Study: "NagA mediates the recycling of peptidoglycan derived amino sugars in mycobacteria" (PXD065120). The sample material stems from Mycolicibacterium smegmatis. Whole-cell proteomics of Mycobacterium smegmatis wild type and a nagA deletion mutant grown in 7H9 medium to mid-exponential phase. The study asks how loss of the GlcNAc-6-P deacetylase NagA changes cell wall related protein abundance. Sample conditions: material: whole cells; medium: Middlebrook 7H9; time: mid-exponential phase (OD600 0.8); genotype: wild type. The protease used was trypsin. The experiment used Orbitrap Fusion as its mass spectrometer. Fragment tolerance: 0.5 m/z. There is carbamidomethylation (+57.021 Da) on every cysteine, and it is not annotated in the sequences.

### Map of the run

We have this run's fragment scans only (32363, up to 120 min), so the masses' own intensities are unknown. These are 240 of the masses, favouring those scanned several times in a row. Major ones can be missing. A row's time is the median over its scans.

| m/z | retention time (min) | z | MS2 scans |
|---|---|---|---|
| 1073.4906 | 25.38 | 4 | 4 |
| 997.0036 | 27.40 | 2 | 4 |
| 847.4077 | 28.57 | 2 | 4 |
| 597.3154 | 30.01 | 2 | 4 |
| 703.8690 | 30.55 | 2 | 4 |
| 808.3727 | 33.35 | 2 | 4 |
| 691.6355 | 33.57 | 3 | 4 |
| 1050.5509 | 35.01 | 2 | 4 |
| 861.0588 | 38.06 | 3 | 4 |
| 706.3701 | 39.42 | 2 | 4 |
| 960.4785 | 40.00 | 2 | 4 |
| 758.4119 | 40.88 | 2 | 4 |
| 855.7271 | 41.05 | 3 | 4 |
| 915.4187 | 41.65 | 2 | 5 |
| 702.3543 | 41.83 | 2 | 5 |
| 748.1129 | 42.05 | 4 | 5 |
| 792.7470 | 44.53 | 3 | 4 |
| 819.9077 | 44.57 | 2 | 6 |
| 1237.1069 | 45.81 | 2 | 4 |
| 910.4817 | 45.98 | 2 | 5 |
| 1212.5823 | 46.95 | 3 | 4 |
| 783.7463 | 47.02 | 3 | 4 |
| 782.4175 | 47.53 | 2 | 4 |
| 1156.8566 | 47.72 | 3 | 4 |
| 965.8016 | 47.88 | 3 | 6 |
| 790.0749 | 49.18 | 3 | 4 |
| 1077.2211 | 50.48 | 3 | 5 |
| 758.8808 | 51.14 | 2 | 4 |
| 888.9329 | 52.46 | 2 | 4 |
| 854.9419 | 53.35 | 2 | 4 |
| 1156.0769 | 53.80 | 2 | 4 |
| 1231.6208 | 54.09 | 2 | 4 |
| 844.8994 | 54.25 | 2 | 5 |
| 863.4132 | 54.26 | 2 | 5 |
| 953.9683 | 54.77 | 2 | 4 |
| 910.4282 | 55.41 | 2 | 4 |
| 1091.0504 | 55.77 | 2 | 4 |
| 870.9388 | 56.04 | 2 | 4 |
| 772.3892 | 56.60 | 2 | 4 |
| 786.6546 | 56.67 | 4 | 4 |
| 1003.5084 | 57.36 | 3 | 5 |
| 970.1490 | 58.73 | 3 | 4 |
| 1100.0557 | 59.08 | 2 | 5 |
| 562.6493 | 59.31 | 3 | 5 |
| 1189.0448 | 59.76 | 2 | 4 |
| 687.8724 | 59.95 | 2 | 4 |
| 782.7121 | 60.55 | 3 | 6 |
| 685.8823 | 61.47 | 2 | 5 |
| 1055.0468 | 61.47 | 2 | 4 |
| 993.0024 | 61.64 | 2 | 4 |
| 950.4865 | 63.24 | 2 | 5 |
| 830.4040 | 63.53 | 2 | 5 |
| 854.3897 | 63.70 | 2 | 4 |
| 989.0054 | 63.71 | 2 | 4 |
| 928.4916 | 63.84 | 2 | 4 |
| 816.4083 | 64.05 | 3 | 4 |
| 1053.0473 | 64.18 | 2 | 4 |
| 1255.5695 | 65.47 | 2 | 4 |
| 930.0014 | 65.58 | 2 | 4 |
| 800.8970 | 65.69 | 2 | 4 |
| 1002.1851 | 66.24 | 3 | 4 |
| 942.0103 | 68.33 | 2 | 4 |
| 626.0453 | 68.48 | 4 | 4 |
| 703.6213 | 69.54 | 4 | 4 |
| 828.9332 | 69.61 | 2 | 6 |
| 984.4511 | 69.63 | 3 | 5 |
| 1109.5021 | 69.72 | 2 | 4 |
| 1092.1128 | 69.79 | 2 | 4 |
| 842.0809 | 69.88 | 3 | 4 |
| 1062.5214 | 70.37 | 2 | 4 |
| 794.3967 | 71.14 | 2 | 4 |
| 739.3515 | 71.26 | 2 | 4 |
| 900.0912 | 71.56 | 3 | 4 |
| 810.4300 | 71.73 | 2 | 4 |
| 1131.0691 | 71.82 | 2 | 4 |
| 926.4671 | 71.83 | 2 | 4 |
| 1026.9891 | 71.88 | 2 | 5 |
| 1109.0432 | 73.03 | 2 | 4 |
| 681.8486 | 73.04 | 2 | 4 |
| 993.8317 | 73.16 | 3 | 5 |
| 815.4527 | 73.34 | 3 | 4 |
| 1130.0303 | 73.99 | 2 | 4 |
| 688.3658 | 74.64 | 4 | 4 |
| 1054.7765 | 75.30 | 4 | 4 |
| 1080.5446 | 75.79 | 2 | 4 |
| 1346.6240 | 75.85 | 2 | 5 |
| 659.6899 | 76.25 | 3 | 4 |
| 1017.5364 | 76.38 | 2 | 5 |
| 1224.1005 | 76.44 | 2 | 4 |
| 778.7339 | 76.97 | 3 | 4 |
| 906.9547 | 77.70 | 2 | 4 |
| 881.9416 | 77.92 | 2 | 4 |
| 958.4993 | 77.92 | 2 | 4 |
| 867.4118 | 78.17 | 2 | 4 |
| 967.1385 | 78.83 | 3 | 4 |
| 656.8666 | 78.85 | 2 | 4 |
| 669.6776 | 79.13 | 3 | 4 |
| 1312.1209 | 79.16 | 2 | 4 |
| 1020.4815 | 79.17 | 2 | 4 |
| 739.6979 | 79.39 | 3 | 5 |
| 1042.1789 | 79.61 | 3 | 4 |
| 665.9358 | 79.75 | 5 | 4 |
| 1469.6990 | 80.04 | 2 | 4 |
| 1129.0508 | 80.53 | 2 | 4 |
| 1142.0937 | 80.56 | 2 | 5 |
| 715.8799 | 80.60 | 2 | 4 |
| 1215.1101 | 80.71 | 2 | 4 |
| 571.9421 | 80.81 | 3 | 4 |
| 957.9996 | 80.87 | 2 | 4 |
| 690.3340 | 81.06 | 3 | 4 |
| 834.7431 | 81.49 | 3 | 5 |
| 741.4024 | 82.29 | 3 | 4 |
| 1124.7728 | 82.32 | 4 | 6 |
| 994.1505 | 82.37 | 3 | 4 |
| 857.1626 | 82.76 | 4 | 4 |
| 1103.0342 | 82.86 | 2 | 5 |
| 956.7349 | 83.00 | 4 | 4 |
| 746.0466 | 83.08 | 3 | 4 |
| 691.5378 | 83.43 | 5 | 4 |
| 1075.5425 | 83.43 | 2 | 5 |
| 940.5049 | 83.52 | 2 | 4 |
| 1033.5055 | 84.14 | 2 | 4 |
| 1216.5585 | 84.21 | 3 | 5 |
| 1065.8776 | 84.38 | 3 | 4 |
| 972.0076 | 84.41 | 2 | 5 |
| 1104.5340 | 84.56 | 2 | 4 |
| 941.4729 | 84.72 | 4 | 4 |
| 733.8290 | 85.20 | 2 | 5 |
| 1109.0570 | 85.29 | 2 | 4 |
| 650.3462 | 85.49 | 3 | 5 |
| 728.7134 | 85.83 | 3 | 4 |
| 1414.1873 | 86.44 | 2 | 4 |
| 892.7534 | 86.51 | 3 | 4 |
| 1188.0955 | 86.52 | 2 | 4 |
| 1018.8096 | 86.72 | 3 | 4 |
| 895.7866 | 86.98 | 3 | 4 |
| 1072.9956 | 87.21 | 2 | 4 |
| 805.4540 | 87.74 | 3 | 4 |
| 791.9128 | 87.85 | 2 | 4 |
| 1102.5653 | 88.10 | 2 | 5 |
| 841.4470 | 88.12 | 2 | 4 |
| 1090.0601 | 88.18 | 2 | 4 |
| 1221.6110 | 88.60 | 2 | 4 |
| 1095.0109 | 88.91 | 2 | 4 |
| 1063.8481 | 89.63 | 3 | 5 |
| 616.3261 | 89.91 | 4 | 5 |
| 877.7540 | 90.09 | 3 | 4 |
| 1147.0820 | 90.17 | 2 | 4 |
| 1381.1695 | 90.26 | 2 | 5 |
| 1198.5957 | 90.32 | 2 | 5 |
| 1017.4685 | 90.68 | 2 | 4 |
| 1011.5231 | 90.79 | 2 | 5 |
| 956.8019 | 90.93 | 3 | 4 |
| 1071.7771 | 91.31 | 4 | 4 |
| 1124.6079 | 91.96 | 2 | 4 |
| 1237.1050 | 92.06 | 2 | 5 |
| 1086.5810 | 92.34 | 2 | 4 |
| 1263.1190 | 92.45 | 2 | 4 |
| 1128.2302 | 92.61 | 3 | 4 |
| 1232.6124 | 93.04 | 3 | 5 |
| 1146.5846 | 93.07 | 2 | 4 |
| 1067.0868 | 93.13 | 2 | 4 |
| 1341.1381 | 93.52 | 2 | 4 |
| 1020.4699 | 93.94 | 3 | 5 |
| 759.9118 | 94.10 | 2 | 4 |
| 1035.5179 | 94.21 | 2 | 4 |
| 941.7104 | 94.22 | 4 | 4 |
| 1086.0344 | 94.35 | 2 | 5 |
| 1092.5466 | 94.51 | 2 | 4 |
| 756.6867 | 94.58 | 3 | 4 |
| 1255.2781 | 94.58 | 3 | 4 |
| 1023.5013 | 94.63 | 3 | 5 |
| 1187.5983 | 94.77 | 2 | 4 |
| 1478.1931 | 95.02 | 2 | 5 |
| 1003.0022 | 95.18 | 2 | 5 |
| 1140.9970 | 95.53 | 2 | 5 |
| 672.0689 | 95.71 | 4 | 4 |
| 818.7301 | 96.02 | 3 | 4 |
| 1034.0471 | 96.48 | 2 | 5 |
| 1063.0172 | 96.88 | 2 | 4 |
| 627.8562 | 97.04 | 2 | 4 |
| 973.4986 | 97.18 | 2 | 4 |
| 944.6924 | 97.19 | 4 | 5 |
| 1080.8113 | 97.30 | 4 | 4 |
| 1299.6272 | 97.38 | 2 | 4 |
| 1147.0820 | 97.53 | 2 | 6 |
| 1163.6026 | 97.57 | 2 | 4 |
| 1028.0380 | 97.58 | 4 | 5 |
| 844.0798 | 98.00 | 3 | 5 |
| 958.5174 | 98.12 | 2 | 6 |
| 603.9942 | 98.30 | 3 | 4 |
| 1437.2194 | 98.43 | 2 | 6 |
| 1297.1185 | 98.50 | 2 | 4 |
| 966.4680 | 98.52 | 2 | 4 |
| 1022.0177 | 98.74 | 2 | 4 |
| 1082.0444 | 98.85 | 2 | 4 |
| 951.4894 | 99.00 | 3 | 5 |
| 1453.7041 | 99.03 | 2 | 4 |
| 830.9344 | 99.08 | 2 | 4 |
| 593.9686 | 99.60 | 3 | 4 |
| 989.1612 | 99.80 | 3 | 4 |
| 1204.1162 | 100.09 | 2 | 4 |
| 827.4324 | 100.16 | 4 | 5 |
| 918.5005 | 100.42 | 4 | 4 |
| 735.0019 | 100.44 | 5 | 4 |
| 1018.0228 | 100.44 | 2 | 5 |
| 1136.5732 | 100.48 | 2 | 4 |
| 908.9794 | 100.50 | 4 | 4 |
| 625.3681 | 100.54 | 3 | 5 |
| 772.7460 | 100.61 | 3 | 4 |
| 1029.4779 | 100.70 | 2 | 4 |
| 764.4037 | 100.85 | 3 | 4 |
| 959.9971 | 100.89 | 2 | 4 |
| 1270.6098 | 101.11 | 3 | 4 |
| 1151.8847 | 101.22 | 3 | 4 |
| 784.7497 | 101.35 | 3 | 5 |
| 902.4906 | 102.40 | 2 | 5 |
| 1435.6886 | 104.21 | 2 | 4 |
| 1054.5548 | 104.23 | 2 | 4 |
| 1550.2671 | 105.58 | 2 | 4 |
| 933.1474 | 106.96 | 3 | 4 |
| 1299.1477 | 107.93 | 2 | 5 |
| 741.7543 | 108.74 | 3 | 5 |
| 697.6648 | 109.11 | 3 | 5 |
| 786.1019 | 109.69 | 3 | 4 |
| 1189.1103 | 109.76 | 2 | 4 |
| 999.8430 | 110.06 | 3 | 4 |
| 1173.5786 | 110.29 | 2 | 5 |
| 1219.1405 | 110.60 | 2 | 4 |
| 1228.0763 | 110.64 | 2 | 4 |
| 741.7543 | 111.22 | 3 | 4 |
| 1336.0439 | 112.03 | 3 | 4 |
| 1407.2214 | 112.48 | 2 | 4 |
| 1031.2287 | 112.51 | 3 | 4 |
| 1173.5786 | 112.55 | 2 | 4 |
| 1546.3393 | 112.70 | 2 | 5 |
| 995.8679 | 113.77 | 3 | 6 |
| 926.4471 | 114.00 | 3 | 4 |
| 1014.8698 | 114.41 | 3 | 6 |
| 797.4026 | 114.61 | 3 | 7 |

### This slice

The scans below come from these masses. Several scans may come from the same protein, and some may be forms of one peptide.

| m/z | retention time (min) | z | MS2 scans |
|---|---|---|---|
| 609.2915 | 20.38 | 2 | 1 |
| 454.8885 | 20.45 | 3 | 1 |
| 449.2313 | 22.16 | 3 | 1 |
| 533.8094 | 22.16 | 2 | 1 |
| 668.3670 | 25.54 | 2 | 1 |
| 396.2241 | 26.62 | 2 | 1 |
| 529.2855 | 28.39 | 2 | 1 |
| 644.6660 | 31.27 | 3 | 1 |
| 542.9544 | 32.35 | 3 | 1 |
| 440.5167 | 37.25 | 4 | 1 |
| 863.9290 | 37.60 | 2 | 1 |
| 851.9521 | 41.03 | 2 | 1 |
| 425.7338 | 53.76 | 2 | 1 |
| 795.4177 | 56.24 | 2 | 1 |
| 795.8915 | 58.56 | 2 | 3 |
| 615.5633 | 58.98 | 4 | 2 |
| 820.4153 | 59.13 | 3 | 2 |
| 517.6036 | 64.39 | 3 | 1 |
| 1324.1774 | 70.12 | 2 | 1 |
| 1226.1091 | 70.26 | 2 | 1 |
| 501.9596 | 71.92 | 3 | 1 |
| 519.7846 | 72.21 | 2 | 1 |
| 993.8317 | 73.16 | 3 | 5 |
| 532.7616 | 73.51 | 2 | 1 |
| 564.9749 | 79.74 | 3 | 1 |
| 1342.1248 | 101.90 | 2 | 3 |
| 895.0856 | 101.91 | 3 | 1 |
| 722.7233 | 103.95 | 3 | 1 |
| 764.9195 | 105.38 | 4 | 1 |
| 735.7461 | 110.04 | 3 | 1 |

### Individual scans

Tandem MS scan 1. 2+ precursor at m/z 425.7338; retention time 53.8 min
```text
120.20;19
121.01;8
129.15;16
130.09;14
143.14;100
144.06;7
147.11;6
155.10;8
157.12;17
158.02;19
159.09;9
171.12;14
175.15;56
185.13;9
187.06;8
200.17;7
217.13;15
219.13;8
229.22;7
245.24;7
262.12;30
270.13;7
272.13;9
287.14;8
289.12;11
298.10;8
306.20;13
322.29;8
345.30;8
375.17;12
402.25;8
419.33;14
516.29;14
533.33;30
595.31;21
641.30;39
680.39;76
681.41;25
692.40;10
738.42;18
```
Interpretation: AVFNLMR - confident, 99%
Interpreted peaks:
143.14 a2
680.39 y5
175.15 y1
533.33 y4
681.41 y5+i
120.20 F immonium
157.12 y1-H2O
171.12 b2
516.29 y4-NH3
419.33 y3
306.20 y2
289.12 y2-NH3
402.25 y3-NH3

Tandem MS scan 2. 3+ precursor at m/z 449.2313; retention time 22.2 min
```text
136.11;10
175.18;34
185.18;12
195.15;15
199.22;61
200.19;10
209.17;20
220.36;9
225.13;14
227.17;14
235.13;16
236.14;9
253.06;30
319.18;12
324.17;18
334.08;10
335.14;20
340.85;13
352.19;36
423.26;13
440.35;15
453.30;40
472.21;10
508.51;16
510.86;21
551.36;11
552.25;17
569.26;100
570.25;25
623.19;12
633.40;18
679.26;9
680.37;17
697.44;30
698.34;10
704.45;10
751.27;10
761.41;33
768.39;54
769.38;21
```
Interpretation: LLVDHAQPHCR - confident, 99%
Interpreted peaks:
569.26 y4
199.22 a2
768.39 y6
453.30 y7^2
175.18 y1
697.44 y5
570.25 y4+i
769.38 y6+i
510.86 y8^2
209.17 b2-H2O
335.14 y2
552.25 y4-NH3
227.17 b2
423.26 b4-H2O
551.36 y9-H2O^2 or y4-H2O
698.34 y5+i
472.21 y3

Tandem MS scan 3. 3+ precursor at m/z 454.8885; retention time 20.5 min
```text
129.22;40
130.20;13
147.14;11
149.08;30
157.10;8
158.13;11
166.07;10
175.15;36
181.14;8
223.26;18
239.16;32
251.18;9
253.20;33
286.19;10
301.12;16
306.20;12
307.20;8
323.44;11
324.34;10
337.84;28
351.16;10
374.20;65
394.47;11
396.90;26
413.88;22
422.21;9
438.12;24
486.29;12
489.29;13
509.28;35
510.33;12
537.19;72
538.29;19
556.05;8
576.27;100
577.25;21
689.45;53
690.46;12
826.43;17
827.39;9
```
Interpretation: HDAGGVHISDAQR - confident, 99%
Interpreted peaks:
576.27 y5
537.19 b6
374.20 y3
689.45 y6
175.15 y1
253.20 b2
337.84 b7^2
438.12 b5 or b9^2
413.88 y7^2
577.25 y5+i
538.29 b6+i
826.43 y7
489.29 y4
486.29 b10-H2O^2
306.20 b3-H2O
690.46 y6+i
158.13 y1-NH3
394.47 b8^2
286.19 y2-NH3
827.39 y7+i
556.05 y11^2
157.10 y1-H2O

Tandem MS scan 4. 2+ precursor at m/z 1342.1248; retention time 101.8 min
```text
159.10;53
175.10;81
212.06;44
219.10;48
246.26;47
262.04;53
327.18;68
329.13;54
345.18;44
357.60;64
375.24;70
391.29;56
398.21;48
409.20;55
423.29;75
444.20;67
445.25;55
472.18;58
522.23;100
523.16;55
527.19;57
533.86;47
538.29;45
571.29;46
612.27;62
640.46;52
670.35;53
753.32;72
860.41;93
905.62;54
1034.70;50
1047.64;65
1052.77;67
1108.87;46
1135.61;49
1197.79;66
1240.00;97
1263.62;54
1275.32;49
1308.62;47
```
Interpretation: FAAPGGDAELLGLYFADDGQHFESR - probable, 90%
Interpreted peaks:
860.41 y7
175.10 y1
444.20 b5
1197.79 y22^2
391.29 y3
262.04 y2 or a3
1034.70 y18^2
219.10 b2
1308.62 y11
538.29 y4

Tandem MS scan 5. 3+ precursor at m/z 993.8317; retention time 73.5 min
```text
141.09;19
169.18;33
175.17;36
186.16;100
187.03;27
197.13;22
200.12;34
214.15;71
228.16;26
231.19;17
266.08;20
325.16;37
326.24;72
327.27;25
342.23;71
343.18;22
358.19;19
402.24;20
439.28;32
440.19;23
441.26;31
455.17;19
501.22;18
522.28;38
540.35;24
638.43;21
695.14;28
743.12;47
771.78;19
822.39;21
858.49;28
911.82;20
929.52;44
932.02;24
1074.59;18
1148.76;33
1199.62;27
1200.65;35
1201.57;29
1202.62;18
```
Interpretation: NVQVDEPVEITITGPGEGNTAYGHVQVR - confident, 99%
Interpreted peaks:
186.16 a2
342.23 b3
214.15 b2
743.12 y14^2
929.52 y8
325.16 b3-NH3
175.17 y1
441.26 b4
858.49 y7
197.13 b2-NH3
638.43 y5
822.39 y16^2
402.24 y3
771.78 y15^2
501.22 y4

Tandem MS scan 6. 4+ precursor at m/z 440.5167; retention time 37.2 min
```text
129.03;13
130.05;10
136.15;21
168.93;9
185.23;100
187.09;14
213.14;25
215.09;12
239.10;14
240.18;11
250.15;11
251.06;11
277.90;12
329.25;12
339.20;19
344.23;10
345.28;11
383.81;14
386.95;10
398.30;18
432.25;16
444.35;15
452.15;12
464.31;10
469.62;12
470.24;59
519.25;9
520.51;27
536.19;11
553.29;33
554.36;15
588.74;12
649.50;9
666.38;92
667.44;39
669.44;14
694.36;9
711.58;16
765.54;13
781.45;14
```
Interpretation: VRVDIHTARPGIVIGR - confident, 99%
Interpreted peaks:
470.24 b4 or y9^2
520.51 y10^2
711.58 y7
444.35 y4
239.10 b2-NH3
215.09 y2-NH3
345.28 y3
649.50 b12-H2O^2

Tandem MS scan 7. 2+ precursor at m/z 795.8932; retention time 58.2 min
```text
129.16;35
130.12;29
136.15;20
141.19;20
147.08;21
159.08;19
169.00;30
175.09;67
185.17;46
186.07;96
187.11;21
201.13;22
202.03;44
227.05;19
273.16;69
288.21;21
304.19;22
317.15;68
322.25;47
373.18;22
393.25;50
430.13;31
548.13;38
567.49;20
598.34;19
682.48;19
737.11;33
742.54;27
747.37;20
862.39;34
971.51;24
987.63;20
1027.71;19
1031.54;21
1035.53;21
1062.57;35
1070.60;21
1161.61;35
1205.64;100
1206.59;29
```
Interpretation: ANMIVSLDGAATQDGK - confident, 99%
Interpreted peaks:
186.07 b2
317.15 b3
548.13 y5
129.16 y1-H2O
1161.61 y12
1062.57 y11
862.39 y9
430.13 b4
169.00 b2-NH3
147.08 y1
747.37 y8
598.34 b6-H2O

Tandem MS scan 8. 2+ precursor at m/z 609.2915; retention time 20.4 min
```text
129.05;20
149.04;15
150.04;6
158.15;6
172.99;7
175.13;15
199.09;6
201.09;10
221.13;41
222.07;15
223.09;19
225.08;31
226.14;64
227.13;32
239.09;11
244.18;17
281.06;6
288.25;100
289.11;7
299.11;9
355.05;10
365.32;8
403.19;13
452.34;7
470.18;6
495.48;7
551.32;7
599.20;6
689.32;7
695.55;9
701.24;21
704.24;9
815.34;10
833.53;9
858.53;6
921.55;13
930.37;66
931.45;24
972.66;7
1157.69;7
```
Interpretation: VEREGEDDLR - confident, 99%
Interpreted peaks:
288.25 y2
930.37 b8
931.45 b8+i
175.13 y1
403.19 y3
201.09 a2
815.34 b7
704.24 y6
833.53 y7
495.48 y8^2
158.15 y1-NH3

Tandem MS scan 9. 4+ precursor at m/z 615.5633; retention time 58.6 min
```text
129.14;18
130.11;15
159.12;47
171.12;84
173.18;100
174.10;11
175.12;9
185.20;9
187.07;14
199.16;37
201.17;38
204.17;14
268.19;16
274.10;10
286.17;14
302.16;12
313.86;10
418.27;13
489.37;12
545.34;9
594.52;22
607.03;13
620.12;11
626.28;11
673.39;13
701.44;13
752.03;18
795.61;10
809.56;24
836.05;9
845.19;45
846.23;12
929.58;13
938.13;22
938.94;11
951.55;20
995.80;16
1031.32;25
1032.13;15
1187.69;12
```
Interpretation: VVSIADWADDTVHVSTHHATLGK - confident, 99%
Interpreted peaks:
171.12 a2
159.12 W immonium
845.19 y16^2
199.16 b2
1031.32 y19^2
809.56 y15^2
594.52 y11^2
938.13 y17^2
951.55 y9
129.14 y1-H2O
752.03 y14^2
995.80 y18^2
268.19 b3-H2O
187.07 y2-NH3
204.17 y2
286.17 b3
418.27 y4
489.37 y5
1187.69 y11
626.28 y6
313.86 y6^2
836.05 y16-H2O^2

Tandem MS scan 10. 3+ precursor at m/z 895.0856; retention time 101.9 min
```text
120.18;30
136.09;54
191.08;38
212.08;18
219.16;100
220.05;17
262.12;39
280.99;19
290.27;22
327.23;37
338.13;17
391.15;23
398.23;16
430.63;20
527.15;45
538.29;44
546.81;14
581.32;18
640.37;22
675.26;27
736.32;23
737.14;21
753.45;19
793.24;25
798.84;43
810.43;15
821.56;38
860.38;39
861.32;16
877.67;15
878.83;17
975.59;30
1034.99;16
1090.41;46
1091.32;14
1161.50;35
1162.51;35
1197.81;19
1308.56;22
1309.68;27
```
Same neutral mass as scan 4, at another charge and at about the same time. Shared peaks include that scan's b2, y3, y4, y7, y11, y18^2 and y22^2.
Interpretation: FAAPGGDAELLGLYFADDGQHFESR - confident, 99%
Interpreted peaks:
219.16 b2
136.09 Y immonium
1090.41 y9
538.29 y4
798.84 y22^3
860.38 y7
262.12 y2
191.08 a2
821.56 y14^2
1161.50 y10
120.18 F immonium
975.59 y8
675.26 y5
736.32 y12^2
391.15 y3
290.27 b3
1308.56 y11
430.63 y7^2
1197.81 y22^2
581.32 y10^2
338.13 y5^2
1034.99 y18^2
861.32 y7+i
877.67 y15^2
1091.32 y9+i

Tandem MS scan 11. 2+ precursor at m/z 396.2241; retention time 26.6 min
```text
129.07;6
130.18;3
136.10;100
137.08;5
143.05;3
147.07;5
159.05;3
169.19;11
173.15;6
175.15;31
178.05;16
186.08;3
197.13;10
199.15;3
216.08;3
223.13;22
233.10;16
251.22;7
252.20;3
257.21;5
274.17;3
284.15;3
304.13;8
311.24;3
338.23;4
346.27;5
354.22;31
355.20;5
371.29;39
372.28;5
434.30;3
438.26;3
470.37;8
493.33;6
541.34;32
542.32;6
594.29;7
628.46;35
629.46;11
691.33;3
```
Interpretation: YSAVPVR - confident, 99%
Interpreted peaks:
371.29 y3
628.46 y6
541.34 y5
354.22 y3-NH3
175.15 y1
223.13 a2
233.10 b2-H2O
629.46 y6+i
470.37 y4
304.13 b3-H2O
251.22 b2
542.32 y5+i
257.21 y2-NH3
372.28 y3+i
355.20 y3-NH3+i
274.17 y2

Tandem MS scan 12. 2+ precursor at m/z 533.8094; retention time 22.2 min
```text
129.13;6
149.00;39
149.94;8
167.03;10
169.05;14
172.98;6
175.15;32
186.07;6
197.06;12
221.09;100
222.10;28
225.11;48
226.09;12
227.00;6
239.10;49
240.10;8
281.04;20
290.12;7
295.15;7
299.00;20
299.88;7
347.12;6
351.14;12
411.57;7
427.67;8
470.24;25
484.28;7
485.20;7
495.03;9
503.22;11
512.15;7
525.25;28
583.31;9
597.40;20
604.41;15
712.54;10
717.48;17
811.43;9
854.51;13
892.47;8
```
Interpretation: VRVDIHTAR - confident, 99%
Interpreted peaks:
239.10 b2-NH3
175.15 y1
470.24 b4
597.40 y5
712.54 y6
583.31 b5
811.43 y7
892.47 b8
484.28 y4
347.12 y3

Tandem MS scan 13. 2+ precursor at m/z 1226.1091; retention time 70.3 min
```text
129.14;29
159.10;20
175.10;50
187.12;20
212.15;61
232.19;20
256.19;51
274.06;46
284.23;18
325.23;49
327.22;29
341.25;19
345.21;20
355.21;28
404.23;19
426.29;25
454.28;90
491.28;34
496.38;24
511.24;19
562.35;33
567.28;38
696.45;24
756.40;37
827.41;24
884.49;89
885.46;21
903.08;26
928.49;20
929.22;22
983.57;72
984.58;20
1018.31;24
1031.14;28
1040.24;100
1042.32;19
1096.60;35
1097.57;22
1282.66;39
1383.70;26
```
Interpretation: ADSVPNLEIETGEIVGAGHASATGR - confident, 99%
Interpreted peaks:
1040.24 y21^2
884.49 y10
983.57 y11
256.19 b3-H2O
175.10 y1
274.06 b3
1282.66 y14
567.28 b6-NH3
756.40 y8
1096.60 y12
491.28 y5
562.35 y6
1031.14 y21-H2O^2
355.21 b4-H2O
1383.70 y15
827.41 y9
1097.57 y12+i
885.46 y10+i
232.19 y2
187.12 b2
345.21 a4
159.10 a2
984.58 y11+i
404.23 y4

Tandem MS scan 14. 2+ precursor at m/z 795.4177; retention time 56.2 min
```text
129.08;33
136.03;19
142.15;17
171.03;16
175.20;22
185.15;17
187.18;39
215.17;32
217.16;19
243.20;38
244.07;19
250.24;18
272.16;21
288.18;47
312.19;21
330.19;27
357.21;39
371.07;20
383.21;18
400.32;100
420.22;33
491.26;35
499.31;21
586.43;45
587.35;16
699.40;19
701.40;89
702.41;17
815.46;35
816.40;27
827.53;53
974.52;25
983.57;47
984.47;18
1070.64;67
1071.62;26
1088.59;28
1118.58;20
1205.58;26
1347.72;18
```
Interpretation: IENYSGVQLSVPQR - confident, 99%
Interpreted peaks:
400.32 y3
1070.64 y10
827.53 y7
983.57 y9
586.43 y5
357.21 b3
243.20 b2
215.17 a2
1071.62 y10+i
175.20 y1
499.31 y4
136.03 Y immonium
699.40 y6
984.47 y9+i
1347.72 y12
383.21 y3-NH3
587.35 y5+i

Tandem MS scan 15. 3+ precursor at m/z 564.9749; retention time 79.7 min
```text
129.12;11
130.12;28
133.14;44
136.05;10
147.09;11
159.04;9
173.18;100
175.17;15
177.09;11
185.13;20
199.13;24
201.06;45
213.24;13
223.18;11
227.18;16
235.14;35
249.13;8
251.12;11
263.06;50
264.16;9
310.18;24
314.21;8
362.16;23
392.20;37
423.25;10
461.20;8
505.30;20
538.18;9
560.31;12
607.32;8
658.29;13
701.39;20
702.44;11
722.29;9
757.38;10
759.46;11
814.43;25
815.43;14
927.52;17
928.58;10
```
Interpretation: HIPLVAQLVDDAM[Oxidation]VR - probable, 90%
Interpreted peaks:
701.39 b13-H2O^2
175.17 y1
560.31 b5
251.12 b2
759.46 b7
223.18 a2
722.29 y6
461.20 b4
607.32 y5

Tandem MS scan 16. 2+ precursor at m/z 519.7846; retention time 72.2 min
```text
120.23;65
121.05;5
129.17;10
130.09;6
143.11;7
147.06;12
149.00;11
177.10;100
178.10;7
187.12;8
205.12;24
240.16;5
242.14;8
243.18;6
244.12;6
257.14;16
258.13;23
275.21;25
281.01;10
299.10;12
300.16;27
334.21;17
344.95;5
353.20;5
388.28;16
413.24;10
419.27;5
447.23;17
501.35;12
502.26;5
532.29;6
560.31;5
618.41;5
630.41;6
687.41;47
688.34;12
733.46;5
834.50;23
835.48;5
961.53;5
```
Interpretation: GFFGELIQK - confident, 99%
Interpreted peaks:
177.10 a2
120.23 F immonium
687.41 y6
275.21 y2
205.12 b2
258.13 y2-NH3
834.50 y7
334.21 b3-H2O
388.28 y3
257.14 y2-H2O
501.35 y4
147.06 y1
688.34 y6+i
129.17 y1-H2O
187.12 b2-H2O
630.41 y5
835.48 y7+i
502.26 y4+i

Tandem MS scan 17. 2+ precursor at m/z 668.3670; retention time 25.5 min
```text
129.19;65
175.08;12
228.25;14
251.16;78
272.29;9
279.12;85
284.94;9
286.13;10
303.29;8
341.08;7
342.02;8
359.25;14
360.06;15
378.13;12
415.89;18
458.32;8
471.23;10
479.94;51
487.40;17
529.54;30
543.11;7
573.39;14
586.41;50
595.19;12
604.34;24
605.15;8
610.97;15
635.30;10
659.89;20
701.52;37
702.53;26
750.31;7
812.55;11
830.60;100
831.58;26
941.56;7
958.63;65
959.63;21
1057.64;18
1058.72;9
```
Interpretation: DYVKEDVAIRK - confident, 99%
Interpreted peaks:
830.60 y7
279.12 b2
251.16 a2
129.19 y1-H2O
958.63 y8
479.94 y8^2
586.41 y5
701.52 y6
529.54 y9^2
831.58 y7+i
959.63 y8+i
415.89 y7^2
1057.64 y9
487.40 y4
360.06 b3-H2O
610.97 y10^2
378.13 b3
812.55 y7-H2O
635.30 b5
286.13 y2-NH3
1058.72 y9+i
303.29 y2
750.31 b6
941.56 y8-NH3

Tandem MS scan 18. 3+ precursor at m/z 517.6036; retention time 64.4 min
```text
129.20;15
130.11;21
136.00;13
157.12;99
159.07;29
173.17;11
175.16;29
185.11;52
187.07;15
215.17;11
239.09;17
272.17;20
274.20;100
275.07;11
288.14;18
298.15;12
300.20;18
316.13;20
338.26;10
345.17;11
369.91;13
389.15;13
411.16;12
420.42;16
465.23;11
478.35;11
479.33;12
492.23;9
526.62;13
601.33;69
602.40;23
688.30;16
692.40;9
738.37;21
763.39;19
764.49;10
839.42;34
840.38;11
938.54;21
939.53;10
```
Interpretation: ALEWLVTHPDDVR - confident, 99%
Interpreted peaks:
274.20 y2
157.12 a2 or y1-H2O
601.33 y5
185.11 b2
839.42 y7
175.16 y1
159.07 W immonium
602.40 y5+i
938.54 y8
738.37 y6
420.42 y7^2
389.15 y3
369.91 y6^2
526.62 y9^2
840.38 y7+i
939.53 y8+i

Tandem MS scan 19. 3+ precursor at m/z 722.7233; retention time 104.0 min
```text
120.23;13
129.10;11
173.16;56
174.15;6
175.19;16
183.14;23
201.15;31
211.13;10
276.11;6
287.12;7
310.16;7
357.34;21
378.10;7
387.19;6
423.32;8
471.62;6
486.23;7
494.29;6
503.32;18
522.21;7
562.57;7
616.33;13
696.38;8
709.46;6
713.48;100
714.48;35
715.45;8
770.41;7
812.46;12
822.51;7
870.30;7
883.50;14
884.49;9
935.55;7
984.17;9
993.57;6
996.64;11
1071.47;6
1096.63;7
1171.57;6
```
Interpretation: SLFDDALAHTVLAVPIAQER - confident, 99%
Interpreted peaks:
713.48 y6
173.16 a2
714.48 y6+i
201.15 b2
183.14 b2-H2O
357.34 y6^2
503.32 y4
175.19 y1
883.50 y8
120.23 F immonium
616.33 y5
812.46 y7
996.64 y9
884.49 y8+i
696.38 y6-NH3
287.12 y2-NH3
1071.47 b10

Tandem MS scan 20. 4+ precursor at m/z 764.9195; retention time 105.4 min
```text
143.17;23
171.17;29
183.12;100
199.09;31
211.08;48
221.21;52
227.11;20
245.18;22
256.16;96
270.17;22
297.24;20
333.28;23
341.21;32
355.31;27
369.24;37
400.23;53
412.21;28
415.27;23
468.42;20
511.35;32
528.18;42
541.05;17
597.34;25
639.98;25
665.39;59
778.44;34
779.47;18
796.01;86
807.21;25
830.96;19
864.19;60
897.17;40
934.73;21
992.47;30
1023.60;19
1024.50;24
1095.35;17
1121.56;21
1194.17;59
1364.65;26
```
Interpretation: AALLVVALSERPDLLMAATEDVLHQPQR - probable, 90%
Interpreted peaks:
256.16 b3
796.01 y14-H2O^2
864.19 y23^3
665.39 y5
400.23 y3
528.18 y4
897.17 y24^3
369.24 b4
778.44 y6
341.21 a4
992.47 y8
1364.65 y12
807.21 y21^3
1024.50 b20-H2O^2 or b20-NH3^2
333.28 y5^2
143.17 b2
934.73 y25^3
1121.56 y9
468.42 b5
830.96 y22^3
779.47 y6+i

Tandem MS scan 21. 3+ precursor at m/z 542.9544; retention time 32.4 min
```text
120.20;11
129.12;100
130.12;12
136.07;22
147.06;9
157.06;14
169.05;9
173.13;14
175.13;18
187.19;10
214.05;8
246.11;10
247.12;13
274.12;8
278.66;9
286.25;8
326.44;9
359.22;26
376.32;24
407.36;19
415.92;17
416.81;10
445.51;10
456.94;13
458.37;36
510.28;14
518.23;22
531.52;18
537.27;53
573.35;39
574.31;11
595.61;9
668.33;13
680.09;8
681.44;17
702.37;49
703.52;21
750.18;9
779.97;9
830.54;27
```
Interpretation: QYKDYVKEDVAIR - confident, 99%
Interpreted peaks:
537.27 parent-H2O^3
702.37 y6
573.35 y5
458.37 y4
830.54 y7
359.22 y3
136.07 Y immonium
518.23 b4-NH3
703.52 y6+i
175.13 y1
415.92 y7^2
668.33 y11^2
574.31 y5+i
750.18 y12^2
274.12 b2-H2O

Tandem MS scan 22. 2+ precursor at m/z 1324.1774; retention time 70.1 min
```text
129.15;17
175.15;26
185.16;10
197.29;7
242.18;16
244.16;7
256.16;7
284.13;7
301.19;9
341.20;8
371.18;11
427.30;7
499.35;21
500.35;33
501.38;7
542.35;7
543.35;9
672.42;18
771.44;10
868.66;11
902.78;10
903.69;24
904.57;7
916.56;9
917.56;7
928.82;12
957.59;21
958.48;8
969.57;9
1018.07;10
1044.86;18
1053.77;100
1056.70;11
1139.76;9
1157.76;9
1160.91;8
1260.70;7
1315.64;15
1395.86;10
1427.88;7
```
Interpretation: GALQGDPASDKPDTHTVWVGDVLIR - confident, 99%
Interpreted peaks:
1053.77 y19^2
500.35 y4
175.15 y1
957.59 y8
672.42 y6
129.15 b2
242.18 b3
1056.70 y9
868.66 y15^2
771.44 y7
1395.86 y12
969.57 y17^2
1157.76 y10
1139.76 y21^2 or y10-H2O
958.48 y8+i
542.35 b6
501.38 y4+i
427.30 b5

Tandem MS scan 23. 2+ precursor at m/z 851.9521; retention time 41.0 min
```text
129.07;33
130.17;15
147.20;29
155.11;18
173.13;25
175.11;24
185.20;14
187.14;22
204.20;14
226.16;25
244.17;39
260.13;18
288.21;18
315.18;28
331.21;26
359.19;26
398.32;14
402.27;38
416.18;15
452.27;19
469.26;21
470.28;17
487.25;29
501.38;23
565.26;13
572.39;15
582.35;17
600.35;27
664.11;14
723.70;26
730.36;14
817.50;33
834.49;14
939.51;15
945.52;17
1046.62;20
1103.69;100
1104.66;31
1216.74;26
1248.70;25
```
Interpretation: ATADQIGTQSTQVAAIK - confident, 99%
Interpreted peaks:
1103.69 y11
244.17 b3
402.27 y4
129.07 y1-H2O
817.50 y8
1104.66 y11+i
487.25 b5
147.20 y1
600.35 b6
331.21 y3 or a4
1216.74 y12
359.19 b4
173.13 b2
226.16 b3-H2O
501.38 y5
469.26 b5-H2O
1046.62 y10
155.11 b2-H2O
260.13 y2
582.35 b6-H2O
945.52 y9
572.39 a6
664.11 y13-H2O^2

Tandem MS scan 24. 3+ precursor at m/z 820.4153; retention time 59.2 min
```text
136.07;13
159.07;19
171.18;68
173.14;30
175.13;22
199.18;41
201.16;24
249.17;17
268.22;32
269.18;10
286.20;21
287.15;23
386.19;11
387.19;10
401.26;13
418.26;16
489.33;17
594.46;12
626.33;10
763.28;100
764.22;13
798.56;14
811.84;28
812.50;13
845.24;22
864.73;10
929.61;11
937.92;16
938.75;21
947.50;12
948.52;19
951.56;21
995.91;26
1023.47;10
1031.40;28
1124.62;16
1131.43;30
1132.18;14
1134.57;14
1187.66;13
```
Same neutral mass as scan 9, at another charge. Shared peaks include that scan's y6, y9, y11, y11^2, y16^2, y17^2, y18^2 and y19^2.
Interpretation: VVSIADWADDTVHVSTHHATLGK - confident, 99%
Interpreted peaks:
763.28 y7
171.18 a2
199.18 b2
268.22 b3-H2O
1131.43 y21^2
1031.40 y19^2
995.91 y18^2
845.24 y16^2
286.20 b3
951.56 y9
159.07 W immonium
489.33 y5
937.92 y17^2
418.26 y4
798.56 b15^2
401.26 y4-NH3
764.22 y7+i
1187.66 y11
594.46 y11^2
626.33 y6

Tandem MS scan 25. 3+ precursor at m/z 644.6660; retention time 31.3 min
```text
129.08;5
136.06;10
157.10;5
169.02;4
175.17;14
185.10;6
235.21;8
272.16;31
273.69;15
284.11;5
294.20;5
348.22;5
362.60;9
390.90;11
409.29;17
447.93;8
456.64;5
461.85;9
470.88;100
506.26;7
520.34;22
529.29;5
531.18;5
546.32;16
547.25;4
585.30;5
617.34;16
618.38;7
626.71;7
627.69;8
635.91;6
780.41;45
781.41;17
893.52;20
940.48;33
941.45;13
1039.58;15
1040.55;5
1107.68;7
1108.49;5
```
Interpretation: HRETSLTDVIYAHHPR - confident, 99%
Interpreted peaks:
470.88 b8^2
780.41 y6
940.48 b8
272.16 y2
520.34 b9^2
893.52 y7
781.41 y6+i
409.29 y3
546.32 y4
617.34 y5
273.69 y4^2
1039.58 b9
175.17 y1
941.45 b8+i
390.90 y6^2
136.06 Y immonium
362.60 b6^2
461.85 b8-H2O^2
506.26 b4-H2O
618.38 y5+i
1107.68 y9
157.10 y1-H2O
294.20 b2
1040.55 b9+i
1108.49 y9+i
529.29 y4-NH3
547.25 y4+i

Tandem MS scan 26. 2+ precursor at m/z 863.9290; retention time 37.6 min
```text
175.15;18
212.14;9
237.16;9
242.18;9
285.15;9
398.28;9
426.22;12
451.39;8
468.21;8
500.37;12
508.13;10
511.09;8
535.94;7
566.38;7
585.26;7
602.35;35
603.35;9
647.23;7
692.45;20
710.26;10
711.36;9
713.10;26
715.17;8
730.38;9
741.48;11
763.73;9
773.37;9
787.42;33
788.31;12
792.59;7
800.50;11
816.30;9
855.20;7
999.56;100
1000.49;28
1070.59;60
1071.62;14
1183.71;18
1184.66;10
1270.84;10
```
Interpretation: GSTGPGSLAPDGKPWGSR - confident, 99%
Interpreted peaks:
999.56 y9
1070.59 y10
602.35 y5
787.42 y7
1000.49 y9+i
713.10 y14^2
175.15 y1
1183.71 y11
1071.62 y10+i
500.37 y9^2
788.31 y7+i
741.48 y15^2
1270.84 y12
1184.66 y11+i
285.15 b4-H2O
730.38 y6
603.35 y5+i
855.20 parent-H2O^2
585.26 y5-NH3
535.94 y10^2

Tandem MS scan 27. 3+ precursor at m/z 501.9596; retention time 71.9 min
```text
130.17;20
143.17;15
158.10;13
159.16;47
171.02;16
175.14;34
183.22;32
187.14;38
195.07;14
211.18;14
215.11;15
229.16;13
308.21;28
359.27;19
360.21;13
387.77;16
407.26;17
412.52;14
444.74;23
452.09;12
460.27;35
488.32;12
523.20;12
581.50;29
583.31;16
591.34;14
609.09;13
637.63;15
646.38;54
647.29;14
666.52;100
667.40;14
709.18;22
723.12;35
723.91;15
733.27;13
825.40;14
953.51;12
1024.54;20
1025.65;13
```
Interpretation: LGVPLAQELSAHLR - probable, 90%
Interpreted peaks:
175.14 y1
1024.54 y9
407.26 y3-H2O
171.02 b2
583.31 y5
143.17 a2
825.40 y7
158.10 y1-NH3
1025.65 y9+i
609.09 b12^2 or y11-H2O^2
953.51 y8

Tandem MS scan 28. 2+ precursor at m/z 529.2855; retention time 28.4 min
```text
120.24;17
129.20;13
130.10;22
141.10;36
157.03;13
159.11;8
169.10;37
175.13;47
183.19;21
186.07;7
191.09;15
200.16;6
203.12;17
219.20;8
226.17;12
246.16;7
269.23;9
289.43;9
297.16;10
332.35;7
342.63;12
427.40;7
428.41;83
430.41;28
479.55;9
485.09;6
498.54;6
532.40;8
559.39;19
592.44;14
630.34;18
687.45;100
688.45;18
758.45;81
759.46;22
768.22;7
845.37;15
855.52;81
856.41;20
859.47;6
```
Interpretation: TTPAGAEALAR - confident, 99%
Interpreted peaks:
687.45 y7
428.41 y9^2 or b5
758.45 y8
855.52 y9
175.13 y1 or a2
430.41 y4
759.46 y8+i
856.41 y9+i
559.39 y5
688.45 y7+i
630.34 y6
203.12 b2
246.16 y2

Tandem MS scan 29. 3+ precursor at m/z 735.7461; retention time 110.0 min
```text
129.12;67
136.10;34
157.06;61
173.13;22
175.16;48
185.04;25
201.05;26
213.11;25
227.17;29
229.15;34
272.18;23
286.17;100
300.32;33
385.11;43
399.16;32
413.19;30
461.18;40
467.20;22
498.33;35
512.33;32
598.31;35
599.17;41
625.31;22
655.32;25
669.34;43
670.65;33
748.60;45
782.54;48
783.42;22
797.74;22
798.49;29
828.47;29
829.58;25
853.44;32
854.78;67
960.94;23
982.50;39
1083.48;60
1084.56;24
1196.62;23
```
Interpretation: GVEVLLVADLLTEALAHSGAAR - confident, 99%
Interpreted peaks:
286.17 b3
129.12 a2
854.78 y17^2
157.06 b2
1083.48 y11
782.54 y8
175.16 y1
748.60 y15^2
385.11 b4
669.34 y7
599.17 y12^2
461.18 y5
982.50 y10
498.33 b5
598.31 y6
229.15 y2-NH3
853.44 y9
655.32 y13^2
1084.56 y11+i
960.94 y19^2
1196.62 y12
783.42 y8+i
797.74 y16^2

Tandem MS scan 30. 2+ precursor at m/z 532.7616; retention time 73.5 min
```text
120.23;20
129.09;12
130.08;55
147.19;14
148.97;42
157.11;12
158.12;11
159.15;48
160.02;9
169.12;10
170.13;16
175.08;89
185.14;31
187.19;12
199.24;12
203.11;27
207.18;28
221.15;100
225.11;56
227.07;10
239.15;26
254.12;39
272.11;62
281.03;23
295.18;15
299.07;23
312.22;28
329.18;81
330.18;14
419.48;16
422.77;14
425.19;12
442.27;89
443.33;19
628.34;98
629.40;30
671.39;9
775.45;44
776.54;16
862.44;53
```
Interpretation: DSSFWIGPR - confident, 99%
Interpreted peaks:
628.34 y5
442.27 y4
175.08 y1 or a2
329.18 y3
272.11 y2 or b3-H2O
862.44 y7
159.15 W immonium
775.45 y6
254.12 y2-H2O
185.14 b2-H2O
629.40 y5+i
203.11 b2
443.33 y4+i
776.54 y6+i
157.11 y1-H2O
425.19 y4-NH3

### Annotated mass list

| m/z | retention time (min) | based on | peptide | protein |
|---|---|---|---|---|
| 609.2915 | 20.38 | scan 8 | VEREGEDDLR | atpC |
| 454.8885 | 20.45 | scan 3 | HDAGGVHISDAQR | arcA |
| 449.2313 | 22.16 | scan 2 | LLVDHAQPHCR | FeS assembly protein SufD (I7FLB0) |
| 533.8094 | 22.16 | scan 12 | VRVDIHTAR | rpsC |
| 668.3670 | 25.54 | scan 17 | DYVKEDVAIRK | rpsC |
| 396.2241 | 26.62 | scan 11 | YSAVPVR | thrB |
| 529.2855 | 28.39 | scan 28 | TTPAGAEALAR | arcA |
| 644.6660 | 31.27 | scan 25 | HRETSLTDVIYAHHPR | arcA |
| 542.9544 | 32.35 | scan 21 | QYKDYVKEDVAIR | rpsC |
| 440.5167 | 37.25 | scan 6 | VRVDIHTARPGIVIGR | rpsC |
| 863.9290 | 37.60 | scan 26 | GSTGPGSLAPDGKPWGSR | metXA |
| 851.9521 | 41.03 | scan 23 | ATADQIGTQSTQVAAIK | metXA |
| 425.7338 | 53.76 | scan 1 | AVFNLMR | Bifunctional enzyme riboflavin biosynthesis protein ribD: diaminohydroxyphosphoribosylaminopyrimidine deaminase + 5-amino-6-(5-phosphoribosylamino)uracil reductase (I7G7F4) |
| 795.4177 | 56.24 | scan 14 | IENYSGVQLSVPQR | Bifunctional enzyme riboflavin biosynthesis protein ribD: diaminohydroxyphosphoribosylaminopyrimidine deaminase + 5-amino-6-(5-phosphoribosylamino)uracil reductase (I7G7F4) |
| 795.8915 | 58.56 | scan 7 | ANMIVSLDGAATQDGK | Bifunctional enzyme riboflavin biosynthesis protein ribD: diaminohydroxyphosphoribosylaminopyrimidine deaminase + 5-amino-6-(5-phosphoribosylamino)uracil reductase (I7G7F4) |
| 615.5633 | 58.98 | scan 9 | VVSIADWADDTVHVSTHHATLGK | FeS assembly protein SufD (I7FLB0) |
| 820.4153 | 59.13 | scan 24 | VVSIADWADDTVHVSTHHATLGK | FeS assembly protein SufD (I7FLB0) |
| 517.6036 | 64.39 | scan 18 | ALEWLVTHPDDVR | metXA |
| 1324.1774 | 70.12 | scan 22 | GALQGDPASDKPDTHTVWVGDVLIR | FeS assembly protein SufD (I7FLB0) |
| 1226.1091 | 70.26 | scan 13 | ADSVPNLEIETGEIVGAGHASATGR | FeS assembly protein SufD (I7FLB0) |
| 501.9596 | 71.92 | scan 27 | LGVPLAQELSAHLR | arcA |
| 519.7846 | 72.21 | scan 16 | GFFGELIQK | FeS assembly protein SufD (I7FLB0) |
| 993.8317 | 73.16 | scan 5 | NVQVDEPVEITITGPGEGNTAYGHVQVR | FeS assembly protein SufD (I7FLB0) |
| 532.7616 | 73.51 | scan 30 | DSSFWIGPR | arcA |
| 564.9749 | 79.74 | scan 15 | HIPLVAQLVDDAM[Oxidation]VR | atpC |
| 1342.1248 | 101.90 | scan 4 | FAAPGGDAELLGLYFADDGQHFESR | FeS assembly protein SufD (I7FLB0) |
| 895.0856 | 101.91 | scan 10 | FAAPGGDAELLGLYFADDGQHFESR | FeS assembly protein SufD (I7FLB0) |
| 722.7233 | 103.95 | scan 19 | SLFDDALAHTVLAVPIAQER | arcA |
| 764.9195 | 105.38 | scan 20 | AALLVVALSERPDLLMAATEDVLHQPQR | thrB |
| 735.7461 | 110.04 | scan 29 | GVEVLLVADLLTEALAHSGAAR | arcA |

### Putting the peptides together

- Scans 1, 7 and 14: 3 peptides of Bifunctional enzyme riboflavin biosynthesis protein ribD: diaminohydroxyphosphoribosylaminopyrimidine deaminase + 5-amino-6-(5-phosphoribosylamino)uracil reductase (MSMEI_2718, I7G7F4). These scans cover residues 45-60, 71-77 and 92-105 of its 260 residues.
- Scans 2, 4, 5, 9, 10, 13, 16, 22 and 24: 7 peptides of FeS assembly protein SufD (MSMEI_3044, I7FLB0). These scans cover residues 122-149, 184-206, 230-265, 272-296, 319-343 and 369-377 of its 403 residues.
- Scans 3, 19, 25, 27, 28, 29 and 30: 7 peptides of Arginine deiminase (arcA, I7GE59). These scans cover residues 64-85, 98-111, 163-171, 183-198, 234-264 and 298-310 of its 402 residues.
- Scans 6, 12, 17 and 21: 4 peptides of Small ribosomal subunit protein uS3 (rpsC, A0QSD7). These scans cover residues 27-40 and 63-78 of its 275 residues.
- Scans 8 and 15: 2 peptides of ATP synthase epsilon chain (atpC, A0R1Z9). These scans cover residues 38-62 of its 121 residues.
- Scans 11 and 20: 2 peptides of Homoserine kinase (thrB, A0R219). These scans cover residues 170-176 and 217-244 of its 317 residues.
- Scans 18, 23 and 26: 3 peptides of Homoserine O-acetyltransferase (metXA, A0QSZ0). These scans cover residues 115-132, 170-182 and 193-209 of its 380 residues.